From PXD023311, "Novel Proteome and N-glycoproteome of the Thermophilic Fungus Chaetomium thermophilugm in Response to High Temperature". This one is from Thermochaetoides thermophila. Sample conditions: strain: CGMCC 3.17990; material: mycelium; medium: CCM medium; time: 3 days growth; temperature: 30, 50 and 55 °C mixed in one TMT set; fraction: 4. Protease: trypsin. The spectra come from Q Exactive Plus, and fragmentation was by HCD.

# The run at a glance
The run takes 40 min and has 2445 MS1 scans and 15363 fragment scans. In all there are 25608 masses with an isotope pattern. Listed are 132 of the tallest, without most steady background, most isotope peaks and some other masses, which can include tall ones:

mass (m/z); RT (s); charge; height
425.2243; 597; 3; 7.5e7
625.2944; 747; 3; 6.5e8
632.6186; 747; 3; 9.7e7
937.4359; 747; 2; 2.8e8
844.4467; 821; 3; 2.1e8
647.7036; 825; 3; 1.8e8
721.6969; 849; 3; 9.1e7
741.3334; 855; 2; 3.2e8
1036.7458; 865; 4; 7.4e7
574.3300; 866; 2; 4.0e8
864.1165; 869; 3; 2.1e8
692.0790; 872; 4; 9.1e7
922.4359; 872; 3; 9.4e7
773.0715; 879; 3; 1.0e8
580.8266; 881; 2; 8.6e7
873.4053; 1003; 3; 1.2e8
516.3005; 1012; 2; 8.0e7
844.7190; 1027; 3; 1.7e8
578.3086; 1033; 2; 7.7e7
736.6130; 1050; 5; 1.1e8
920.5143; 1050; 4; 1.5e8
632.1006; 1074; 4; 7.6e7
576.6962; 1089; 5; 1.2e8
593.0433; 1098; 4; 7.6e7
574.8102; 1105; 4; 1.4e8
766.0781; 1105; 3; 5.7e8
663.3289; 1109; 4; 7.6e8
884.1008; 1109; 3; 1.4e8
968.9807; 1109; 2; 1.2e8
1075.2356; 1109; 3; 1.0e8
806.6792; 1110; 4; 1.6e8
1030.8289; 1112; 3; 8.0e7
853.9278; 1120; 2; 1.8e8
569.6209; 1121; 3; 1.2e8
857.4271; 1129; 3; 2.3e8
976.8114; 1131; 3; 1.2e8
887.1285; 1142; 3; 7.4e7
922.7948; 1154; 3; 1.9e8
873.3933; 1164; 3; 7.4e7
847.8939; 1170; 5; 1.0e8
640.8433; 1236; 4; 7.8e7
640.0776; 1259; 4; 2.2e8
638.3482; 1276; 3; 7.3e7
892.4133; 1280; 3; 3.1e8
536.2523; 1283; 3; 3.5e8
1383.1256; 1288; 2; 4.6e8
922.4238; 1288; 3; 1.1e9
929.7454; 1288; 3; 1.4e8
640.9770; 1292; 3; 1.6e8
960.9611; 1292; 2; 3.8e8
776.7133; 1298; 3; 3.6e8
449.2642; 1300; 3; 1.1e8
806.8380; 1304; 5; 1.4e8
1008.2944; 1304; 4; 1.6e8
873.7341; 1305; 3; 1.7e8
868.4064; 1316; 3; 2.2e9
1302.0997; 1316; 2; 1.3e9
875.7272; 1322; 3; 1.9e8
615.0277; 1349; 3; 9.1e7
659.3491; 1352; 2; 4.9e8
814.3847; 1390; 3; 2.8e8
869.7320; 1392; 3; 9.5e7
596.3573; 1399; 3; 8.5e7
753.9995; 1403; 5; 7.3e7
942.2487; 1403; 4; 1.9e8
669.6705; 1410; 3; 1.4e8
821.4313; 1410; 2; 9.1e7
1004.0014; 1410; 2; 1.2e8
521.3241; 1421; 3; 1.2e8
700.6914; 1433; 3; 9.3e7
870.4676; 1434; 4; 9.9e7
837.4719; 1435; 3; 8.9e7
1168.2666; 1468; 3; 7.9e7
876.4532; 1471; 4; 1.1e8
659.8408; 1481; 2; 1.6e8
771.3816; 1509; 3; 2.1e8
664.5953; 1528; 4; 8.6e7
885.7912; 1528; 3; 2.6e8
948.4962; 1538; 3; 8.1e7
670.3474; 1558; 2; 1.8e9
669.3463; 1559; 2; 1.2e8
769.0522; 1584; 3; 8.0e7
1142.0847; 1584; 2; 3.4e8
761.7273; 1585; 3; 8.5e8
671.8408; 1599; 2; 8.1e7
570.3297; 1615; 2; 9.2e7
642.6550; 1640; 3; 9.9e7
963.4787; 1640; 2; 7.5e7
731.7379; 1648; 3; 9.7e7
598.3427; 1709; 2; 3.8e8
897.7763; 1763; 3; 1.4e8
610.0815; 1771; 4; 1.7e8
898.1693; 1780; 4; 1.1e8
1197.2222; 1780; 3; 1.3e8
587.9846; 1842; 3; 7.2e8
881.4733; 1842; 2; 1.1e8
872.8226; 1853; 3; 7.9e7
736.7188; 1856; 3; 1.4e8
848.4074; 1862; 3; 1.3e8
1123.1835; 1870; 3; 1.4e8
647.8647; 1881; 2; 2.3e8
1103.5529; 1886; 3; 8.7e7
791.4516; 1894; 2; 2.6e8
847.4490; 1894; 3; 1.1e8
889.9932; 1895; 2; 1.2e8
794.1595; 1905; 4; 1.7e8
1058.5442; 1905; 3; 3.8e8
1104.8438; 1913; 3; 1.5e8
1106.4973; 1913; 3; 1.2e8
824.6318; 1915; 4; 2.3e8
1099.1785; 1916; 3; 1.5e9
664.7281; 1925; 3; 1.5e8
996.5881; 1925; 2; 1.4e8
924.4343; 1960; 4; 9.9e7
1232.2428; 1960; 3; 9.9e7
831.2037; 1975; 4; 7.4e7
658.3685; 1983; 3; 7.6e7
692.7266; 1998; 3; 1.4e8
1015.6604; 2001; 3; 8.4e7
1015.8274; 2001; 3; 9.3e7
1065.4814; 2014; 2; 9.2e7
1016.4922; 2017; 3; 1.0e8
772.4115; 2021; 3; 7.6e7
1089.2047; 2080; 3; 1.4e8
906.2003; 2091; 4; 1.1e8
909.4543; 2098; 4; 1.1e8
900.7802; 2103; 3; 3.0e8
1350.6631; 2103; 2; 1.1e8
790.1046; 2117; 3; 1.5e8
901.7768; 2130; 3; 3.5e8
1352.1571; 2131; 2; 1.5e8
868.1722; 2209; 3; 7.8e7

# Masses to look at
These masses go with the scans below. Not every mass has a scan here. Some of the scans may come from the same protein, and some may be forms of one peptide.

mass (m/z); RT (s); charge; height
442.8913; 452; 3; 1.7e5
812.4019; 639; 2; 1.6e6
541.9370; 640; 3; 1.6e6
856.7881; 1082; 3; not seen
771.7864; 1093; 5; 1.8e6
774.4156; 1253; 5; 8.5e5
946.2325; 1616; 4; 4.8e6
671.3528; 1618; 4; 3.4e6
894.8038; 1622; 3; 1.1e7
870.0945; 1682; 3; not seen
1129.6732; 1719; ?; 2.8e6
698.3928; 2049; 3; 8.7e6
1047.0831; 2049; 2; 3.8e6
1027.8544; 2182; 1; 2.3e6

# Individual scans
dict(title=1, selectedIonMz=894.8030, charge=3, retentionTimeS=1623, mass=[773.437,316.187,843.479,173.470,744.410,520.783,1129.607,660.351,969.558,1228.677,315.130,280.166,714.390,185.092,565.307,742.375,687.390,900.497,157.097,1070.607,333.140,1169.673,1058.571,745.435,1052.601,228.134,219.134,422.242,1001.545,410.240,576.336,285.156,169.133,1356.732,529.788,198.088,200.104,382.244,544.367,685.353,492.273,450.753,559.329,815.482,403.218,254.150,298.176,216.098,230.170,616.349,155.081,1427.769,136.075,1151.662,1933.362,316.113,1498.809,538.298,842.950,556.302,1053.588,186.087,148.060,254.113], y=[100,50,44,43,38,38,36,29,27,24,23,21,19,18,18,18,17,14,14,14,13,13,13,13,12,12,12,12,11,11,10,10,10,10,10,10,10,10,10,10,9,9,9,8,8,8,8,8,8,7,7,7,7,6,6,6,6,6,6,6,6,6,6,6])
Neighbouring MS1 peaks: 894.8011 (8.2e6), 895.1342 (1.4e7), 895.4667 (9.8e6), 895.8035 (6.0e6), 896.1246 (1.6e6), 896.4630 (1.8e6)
Hits:
1. [+229.1629]-EVTGAGVGTGAVQAAQGGTVGPVGVQGE [99%]
Peak labels: y1 (148.060); y3 (333.140); y7 (685.353); y8 (742.375); b3 (559.329); b4 (616.349); b5 (687.390); b6 (744.410); b7 (843.479); b8 (900.497); b9 (1001.545); b10 (1058.571); b11 (1129.607); b12 (1228.677); b13 (1356.732); b14 (1427.769); b15 (1498.809); y3-H2O (315.130); y3-NH3 (316.113); a7 (815.482); internal GAG (186.087); internal GTG-H2O (198.088); internal GTG (216.098); internal AGV (228.134); internal VGP (254.150); internal GVQ (285.156); internal PVGVQG (538.298); tag ion (230.170)

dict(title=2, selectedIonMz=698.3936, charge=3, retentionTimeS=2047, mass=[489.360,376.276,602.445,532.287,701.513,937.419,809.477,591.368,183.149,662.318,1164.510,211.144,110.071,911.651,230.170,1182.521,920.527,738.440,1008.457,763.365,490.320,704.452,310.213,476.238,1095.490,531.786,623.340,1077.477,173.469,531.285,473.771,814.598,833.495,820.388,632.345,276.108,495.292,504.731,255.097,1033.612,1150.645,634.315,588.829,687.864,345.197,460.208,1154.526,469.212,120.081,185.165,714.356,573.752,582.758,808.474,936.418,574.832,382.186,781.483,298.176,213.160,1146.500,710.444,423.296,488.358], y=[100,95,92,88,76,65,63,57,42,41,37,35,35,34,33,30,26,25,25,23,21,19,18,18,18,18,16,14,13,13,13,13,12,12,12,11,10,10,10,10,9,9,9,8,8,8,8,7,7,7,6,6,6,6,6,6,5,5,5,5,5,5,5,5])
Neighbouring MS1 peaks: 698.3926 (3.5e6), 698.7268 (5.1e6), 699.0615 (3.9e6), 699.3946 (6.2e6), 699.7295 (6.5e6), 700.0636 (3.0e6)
Hits:
1. [+229.1629]-LFTFAHNLSEITNK[+229.1629] [90%]
Peak labels: y1 (376.276); y4 (704.452); y5 (833.495); y6 (920.527); y7 (1033.612); b2 (490.320); b3 (591.368); b4 (738.440); b5 (809.477); b6(2+) (473.771); a4 (710.444); a5 (781.483); immonium H (110.071); immonium F (120.081); tag ion (230.170)

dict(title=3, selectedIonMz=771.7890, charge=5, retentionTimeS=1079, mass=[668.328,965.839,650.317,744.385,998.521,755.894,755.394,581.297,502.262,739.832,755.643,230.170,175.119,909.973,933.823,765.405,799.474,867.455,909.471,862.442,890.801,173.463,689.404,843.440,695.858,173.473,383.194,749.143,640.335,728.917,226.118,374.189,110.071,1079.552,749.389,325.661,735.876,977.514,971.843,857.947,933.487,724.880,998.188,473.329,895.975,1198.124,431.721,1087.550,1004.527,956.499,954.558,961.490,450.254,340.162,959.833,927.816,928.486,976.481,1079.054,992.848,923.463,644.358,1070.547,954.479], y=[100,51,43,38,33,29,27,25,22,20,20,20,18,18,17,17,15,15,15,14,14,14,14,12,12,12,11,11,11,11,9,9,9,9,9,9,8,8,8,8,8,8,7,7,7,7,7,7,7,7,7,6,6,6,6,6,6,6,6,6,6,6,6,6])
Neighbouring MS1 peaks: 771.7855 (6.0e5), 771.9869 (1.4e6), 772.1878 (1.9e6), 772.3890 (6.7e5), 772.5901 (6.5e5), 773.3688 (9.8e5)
Hits: unidentified

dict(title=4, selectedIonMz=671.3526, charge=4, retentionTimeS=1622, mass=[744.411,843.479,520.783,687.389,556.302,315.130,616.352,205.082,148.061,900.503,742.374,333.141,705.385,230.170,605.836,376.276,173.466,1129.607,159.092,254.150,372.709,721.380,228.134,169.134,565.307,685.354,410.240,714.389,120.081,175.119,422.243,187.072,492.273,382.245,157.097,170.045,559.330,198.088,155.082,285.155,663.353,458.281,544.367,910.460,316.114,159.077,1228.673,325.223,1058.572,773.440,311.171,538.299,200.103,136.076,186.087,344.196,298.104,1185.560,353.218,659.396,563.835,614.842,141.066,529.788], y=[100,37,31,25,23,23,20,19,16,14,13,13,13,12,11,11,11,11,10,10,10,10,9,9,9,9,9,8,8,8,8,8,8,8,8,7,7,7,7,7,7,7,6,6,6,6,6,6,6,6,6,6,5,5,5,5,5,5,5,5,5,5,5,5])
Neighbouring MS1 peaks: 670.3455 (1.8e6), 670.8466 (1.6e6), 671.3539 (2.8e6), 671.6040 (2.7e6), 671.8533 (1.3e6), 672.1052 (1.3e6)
The same neutral mass as scan 1, at another charge and at about the same time. The peaks in common include that scan's b8, b10, b11, b12, y1, y3, y7 and y8.
Hits:
1. [+229.1629]-EVTGAGVGTGAVQAAQGGTVGPVGVQGE [99%]
Peak labels: y1 (148.061); y2 (205.082); y3 (333.141); y7 (685.354); y8 (742.374); b2 (458.281); b3 (559.330); b4 (616.352); b5 (687.389); b6 (744.411); b7 (843.479); b8 (900.503); b10 (1058.572); b11 (1129.607); b12 (1228.673); y2-H2O (187.072); y3-H2O (315.130); y3-NH3 (316.114); a5 (659.396); internal TG-H2O (141.066); internal GP (155.082); internal GV (157.097); internal TG (159.077); internal QG (186.087); internal QA (200.103); internal VQ (228.134); internal VGP (254.150); internal GVQ (285.155); internal GPVG (311.171); internal VGPV (353.218); internal PVGVQG (538.299); tag ion (230.170)

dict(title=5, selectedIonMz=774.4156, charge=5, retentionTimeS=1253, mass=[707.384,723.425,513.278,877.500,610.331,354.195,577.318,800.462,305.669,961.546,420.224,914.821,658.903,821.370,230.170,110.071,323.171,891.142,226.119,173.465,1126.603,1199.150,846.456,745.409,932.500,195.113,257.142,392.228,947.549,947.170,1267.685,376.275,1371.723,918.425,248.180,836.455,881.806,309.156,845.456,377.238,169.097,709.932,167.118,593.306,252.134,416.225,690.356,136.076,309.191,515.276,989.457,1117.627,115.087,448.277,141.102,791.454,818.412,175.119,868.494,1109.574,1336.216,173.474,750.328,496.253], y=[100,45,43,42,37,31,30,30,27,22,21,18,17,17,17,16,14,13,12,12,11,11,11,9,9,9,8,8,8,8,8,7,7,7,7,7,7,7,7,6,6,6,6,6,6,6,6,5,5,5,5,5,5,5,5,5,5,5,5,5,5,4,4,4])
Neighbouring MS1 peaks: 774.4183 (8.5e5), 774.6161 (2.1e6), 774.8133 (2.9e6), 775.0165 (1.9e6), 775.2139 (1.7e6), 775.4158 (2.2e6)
Hits:
1. [+229.1629]-FAEPATLK[+229.1629]EPGPGPAPSQYHHAPPPQPPPGPSR [99%]
Peak labels: y1 (175.119); y4 (416.225); y5 (513.278); y5(2+) (257.142); y6 (610.331); y6(2+) (305.669); y7 (707.384); y7(2+) (354.195); y9 (932.500); y10(2+) (515.276); y11 (1126.603); b1 (377.238); b2 (448.277); b3 (577.318); b5 (745.409); b6 (846.456); b8(2+) (658.903); b9(2+) (723.425); b11(2+) (800.462); b13(2+) (877.500); b15(2+) (961.546); b19(2+) (1199.150); b20(2+) (1267.685); b20(3+) (845.456); b21(2+) (1336.216); b21(3+) (891.142); b22(2+) (1371.723); b22(3+) (914.821); b23(3+) (947.170); y5-NH3 (496.253); y6-NH3 (593.306); y7-NH3 (690.356); y8-NH3 (818.412); y11-NH3 (1109.574); b11-H2O(2+) (791.454); b13-H2O(2+) (868.494); internal PA-CO (141.102); internal PP-CO (167.118); internal PA (169.097); internal PP (195.113); internal PQ (226.119); internal PGP (252.134); internal PGPG (309.156); internal PPQ (323.171); internal PPPQ (420.224); internal PSQYHH (750.328); immonium H (110.071); immonium Y (136.076); tag ion (230.170)

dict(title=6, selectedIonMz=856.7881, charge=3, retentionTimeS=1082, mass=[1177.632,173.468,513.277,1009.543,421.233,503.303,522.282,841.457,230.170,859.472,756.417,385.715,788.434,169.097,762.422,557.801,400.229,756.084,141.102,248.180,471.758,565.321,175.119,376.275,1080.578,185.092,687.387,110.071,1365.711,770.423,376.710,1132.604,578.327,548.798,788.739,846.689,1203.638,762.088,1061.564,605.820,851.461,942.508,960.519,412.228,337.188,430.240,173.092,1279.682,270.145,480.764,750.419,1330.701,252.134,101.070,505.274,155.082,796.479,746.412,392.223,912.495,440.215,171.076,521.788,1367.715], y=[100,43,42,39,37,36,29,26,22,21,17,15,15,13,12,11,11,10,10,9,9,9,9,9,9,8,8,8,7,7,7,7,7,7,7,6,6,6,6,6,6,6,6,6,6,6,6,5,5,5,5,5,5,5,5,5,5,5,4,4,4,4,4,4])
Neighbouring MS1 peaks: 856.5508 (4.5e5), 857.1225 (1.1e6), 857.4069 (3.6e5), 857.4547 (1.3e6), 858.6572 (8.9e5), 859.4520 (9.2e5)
Hits:
1. [+229.1629]-SSVPSTATTAASTPAPAPATTAPAGR [99%]
Peak labels: y1 (175.119); y4 (400.229); y7(2+) (337.188); y9 (841.457); y9(2+) (421.233); y10 (912.495); y11 (1009.543); y11(2+) (505.274); y12 (1080.578); y13 (1177.632); y15 (1365.711); b3 (503.303); b5 (687.387); b6 (788.434); b7 (859.472); b8 (960.519); b9 (1061.564); b10 (1132.604); b11 (1203.638); y9-H2O(2+) (412.228); b6-H2O (770.423); b8-H2O (942.508); internal PA-CO (141.102); internal TA-H2O (155.082); internal PA (169.097); internal TA (173.092); internal PS (185.092); internal TPA-H2O (252.134); internal TPA (270.145); tag ion (230.170)

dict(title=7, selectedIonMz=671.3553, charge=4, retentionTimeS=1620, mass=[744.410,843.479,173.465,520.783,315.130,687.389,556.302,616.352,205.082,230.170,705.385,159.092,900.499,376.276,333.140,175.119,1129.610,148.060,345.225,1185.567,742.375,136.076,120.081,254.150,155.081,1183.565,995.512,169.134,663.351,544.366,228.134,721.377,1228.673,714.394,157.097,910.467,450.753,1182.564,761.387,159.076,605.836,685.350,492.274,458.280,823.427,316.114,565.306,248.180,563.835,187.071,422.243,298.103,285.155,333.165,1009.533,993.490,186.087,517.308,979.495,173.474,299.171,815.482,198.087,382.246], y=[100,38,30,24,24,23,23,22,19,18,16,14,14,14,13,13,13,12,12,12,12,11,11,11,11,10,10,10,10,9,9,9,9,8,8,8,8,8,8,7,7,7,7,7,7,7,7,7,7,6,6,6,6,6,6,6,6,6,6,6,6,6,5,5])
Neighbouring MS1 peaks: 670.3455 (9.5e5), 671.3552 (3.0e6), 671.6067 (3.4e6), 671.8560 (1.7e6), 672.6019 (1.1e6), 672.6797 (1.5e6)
The same neutral mass as scan 1, in a different charge state and at about the same time. Recurring here: that scan's b7, b8, b11, b12, y1, y3, y7 and y8.
Hits:
1. [+229.1629]-EVTGAGVGTGAVQAAQGGTVGPVGVQGE [90%]
Peak labels: y1 (148.060); y2 (205.082); y3 (333.140); y7 (685.350); y8 (742.375); b2 (458.280); b4 (616.352); b5 (687.389); b6 (744.410); b7 (843.479); b8 (900.499); b11 (1129.610); b12 (1228.673); y2-H2O (187.071); y3-H2O (315.130); y3-NH3 (316.114); y9-H2O (823.427); a7 (815.482); internal GP (155.081); internal GV (157.097); internal TG (159.076); internal QG (186.087); internal VQ (228.134); internal VGP (254.150); internal GVQ (285.155); internal AVQ (299.171); tag ion (230.170)

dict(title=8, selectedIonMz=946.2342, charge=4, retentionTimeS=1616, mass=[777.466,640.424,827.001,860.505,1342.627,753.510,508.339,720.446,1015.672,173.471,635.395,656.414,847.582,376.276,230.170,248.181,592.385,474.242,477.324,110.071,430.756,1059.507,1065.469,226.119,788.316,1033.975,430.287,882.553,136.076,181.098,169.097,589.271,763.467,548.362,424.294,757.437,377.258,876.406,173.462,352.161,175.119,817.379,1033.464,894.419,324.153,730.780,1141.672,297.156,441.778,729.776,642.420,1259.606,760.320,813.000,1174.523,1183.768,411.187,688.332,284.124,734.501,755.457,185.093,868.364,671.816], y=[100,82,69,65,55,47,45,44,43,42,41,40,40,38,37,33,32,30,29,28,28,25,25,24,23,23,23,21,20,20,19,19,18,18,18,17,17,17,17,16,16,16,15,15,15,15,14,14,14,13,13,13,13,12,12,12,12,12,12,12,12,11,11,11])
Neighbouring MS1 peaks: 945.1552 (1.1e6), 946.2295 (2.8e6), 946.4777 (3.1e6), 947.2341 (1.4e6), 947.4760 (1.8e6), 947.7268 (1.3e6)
Hits:
1. [+229.1629]-K[+229.1629]FLPAPAQQNVPPESM[+15.9949]TEPADLEEVDNANR [99%]
Peak labels: y1 (175.119); y4 (474.242); y5 (589.271); y6 (688.332); y7 (817.379); y9 (1059.507); y12 (1342.627); y12(2+) (671.816); y19(2+) (1065.469); b2 (734.501); b3 (847.582); b3(2+) (424.294); b5 (1015.672); b5(2+) (508.339); b7 (1183.768); b7(2+) (592.385); b8(2+) (656.414); b9(2+) (720.446); b10(2+) (777.466); b11(2+) (827.001); y19-CH4SO(2+) (1033.464); internal PA (169.097); internal PAD (284.124); internal PAQ (297.156); internal PPE (324.153); internal PPES (411.187); tag ion (230.170); y19-CH4SO(2+) 13C (1033.975)

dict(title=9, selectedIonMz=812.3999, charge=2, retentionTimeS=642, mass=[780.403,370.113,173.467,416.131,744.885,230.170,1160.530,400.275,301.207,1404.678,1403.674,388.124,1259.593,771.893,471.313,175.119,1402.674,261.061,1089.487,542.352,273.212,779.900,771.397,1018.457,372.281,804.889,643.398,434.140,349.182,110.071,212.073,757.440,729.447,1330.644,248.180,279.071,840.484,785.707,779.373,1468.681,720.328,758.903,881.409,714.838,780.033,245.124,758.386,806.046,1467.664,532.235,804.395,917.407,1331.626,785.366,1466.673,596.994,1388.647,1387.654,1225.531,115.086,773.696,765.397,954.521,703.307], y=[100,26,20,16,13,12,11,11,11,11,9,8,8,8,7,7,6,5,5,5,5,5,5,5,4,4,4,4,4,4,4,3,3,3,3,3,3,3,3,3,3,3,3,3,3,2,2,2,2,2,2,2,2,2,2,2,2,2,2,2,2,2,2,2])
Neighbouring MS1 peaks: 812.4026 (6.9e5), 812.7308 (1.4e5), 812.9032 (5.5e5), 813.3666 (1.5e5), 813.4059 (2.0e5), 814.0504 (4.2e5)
Hits:
1. [+229.1629]-AVAATNM[+15.9949]NQESSR [99%]
Peak labels: y1 (175.119); y3 (349.182); y6 (720.328); b1 (301.207); b2 (400.275); b3 (471.313); b4 (542.352); b5 (643.398); b6 (757.440); y2-NH3 (245.124); y6-NH3 (703.307); y8-CH4SO (917.407); y9-CH4SO (1018.457); y10-CH4SO (1089.487); y11-CH4SO (1160.530); y12-CH4SO (1259.593); b8-CH4SO (954.521); a1 (273.212); a2 (372.281); a6 (729.447); p-CH4SO(2+) (780.403); tag ion (230.170)

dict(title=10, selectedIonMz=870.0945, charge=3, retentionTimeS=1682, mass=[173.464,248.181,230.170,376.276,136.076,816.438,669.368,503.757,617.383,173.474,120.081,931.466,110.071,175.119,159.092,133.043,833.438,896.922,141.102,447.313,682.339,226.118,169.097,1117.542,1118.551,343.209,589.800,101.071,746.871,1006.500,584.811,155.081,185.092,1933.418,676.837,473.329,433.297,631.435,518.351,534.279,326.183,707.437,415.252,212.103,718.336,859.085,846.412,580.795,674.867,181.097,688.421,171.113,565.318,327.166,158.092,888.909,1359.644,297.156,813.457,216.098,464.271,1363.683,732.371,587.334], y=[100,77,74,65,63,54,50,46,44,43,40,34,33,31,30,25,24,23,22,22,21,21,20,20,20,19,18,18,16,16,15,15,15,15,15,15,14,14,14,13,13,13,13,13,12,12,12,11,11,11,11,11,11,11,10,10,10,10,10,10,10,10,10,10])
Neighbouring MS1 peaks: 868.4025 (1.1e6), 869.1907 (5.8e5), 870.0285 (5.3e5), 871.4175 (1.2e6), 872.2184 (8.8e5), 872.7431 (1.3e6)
Hits:
1. [+229.1629]-RSETWN[+0.9840]ATANQWDFPQTPAR selected as M+2 [70%]
2. [+229.1629]-RSETWNATANQWDFPQTPAR selected as M+3 [20%]
The 1 Da shift has two readings: isotope or deamidation.
Peak labels (best match): y1 (175.119); y3 (343.209); y6 (669.368); y7 (816.438); y8 (931.466); y9 (1117.542); y11 (1359.644); y1-NH3 (158.092); y3-NH3 (326.183); internal PQT (327.166); immonium Q (101.071); immonium F (120.081); immonium W (159.092); tag ion (230.170); y9 13C (1118.551)

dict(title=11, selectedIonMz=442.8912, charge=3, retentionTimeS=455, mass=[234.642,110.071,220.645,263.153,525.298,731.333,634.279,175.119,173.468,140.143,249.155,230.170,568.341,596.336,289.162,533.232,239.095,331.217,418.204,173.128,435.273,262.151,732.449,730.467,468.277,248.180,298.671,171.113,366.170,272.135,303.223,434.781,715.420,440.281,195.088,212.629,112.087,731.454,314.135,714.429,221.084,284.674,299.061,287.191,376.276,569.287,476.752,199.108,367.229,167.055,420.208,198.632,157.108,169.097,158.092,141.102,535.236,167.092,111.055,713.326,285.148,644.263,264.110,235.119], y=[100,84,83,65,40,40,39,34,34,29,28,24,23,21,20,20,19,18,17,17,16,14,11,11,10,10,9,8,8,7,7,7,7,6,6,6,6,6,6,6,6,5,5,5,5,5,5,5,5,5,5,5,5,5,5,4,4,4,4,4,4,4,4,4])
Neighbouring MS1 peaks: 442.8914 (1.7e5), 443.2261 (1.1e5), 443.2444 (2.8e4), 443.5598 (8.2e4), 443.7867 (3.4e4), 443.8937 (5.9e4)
Hits:
1. [+229.1629]-THGAPTDENR [99%]
Peak labels: y1 (175.119); y2 (289.162); y3 (418.204); y4 (533.232); y5 (634.279); y6 (731.333); y6(2+) (366.170); b1 (331.217); b2 (468.277); b2(2+) (234.642); b3 (525.298); b3(2+) (263.153); b4 (596.336); b4(2+) (298.671); y1-H2O (157.108); y1-NH3 (158.092); y2-NH3 (272.135); y6-H2O (713.326); a1 (303.223); a2 (440.281); a4 (568.341); internal AP-CO (141.102); internal HG-CO (167.092); internal AP (169.097); internal PT-CO (171.113); internal HG (195.088); internal PT (199.108); internal PTD (314.135); immonium H (110.071); immonium R-NH3 (112.087); tag ion (230.170)

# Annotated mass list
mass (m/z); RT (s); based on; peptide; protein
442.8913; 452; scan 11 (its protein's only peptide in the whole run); [+229.1629]-THGAPTDENR; Superoxide dismutase [Cu-Zn] (G0S1F8) (rests on one peptide)
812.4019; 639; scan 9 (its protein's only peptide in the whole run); [+229.1629]-AVAATNM[+15.9949]NQESSR; Kinesin-like protein (G0S663) (rests on one peptide)
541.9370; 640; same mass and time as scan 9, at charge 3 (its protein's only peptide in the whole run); [+229.1629]-AVAATNM[+15.9949]NQESSR; Kinesin-like protein (G0S663) (rests on one peptide)
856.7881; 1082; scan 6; [+229.1629]-SSVPSTATTAASTPAPAPATTAPAGR; Uncharacterized protein (G0S0F5)
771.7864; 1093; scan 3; unlabelled; -
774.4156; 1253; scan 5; [+229.1629]-FAEPATLK[+229.1629]EPGPGPAPSQYHHAPPPQPPPGPSR; Putative calcium ion binding protein (G0S0F1)
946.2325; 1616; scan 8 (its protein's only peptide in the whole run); [+229.1629]-K[+229.1629]FLPAPAQQNVPPESM[+15.9949]TEPADLEEVDNANR; Mitochondrial protein import protein mas5-like protein (G0SGQ5) (rests on one peptide)
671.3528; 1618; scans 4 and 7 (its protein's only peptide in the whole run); [+229.1629]-EVTGAGVGTGAVQAAQGGTVGPVGVQGE; GTP-binding protein (G0S5C4) (rests on one peptide)
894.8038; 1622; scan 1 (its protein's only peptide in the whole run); [+229.1629]-EVTGAGVGTGAVQAAQGGTVGPVGVQGE; GTP-binding protein (G0S5C4) (rests on one peptide)
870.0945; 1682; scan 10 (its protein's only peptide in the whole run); [+229.1629]-RSETWN[+0.9840]ATANQWDFPQTPAR selected as M+2 (uncertain); Putative cell wall protein (G0SFX7) (rests on one peptide)
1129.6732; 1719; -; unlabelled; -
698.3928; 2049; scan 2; [+229.1629]-LFTFAHNLSEITNK[+229.1629]; Uncharacterized protein (G0S0F5)
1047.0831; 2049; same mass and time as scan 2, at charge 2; [+229.1629]-LFTFAHNLSEITNK[+229.1629]; Uncharacterized protein (G0S0F5)
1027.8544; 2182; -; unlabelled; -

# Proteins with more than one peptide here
- Scans 2 and 6: 2 peptides of Uncharacterized protein (CTHT_0009840, G0S0F5, Chaetomium thermophilum). These scans cover residues 8-21 and 224-249 of its 294 residues.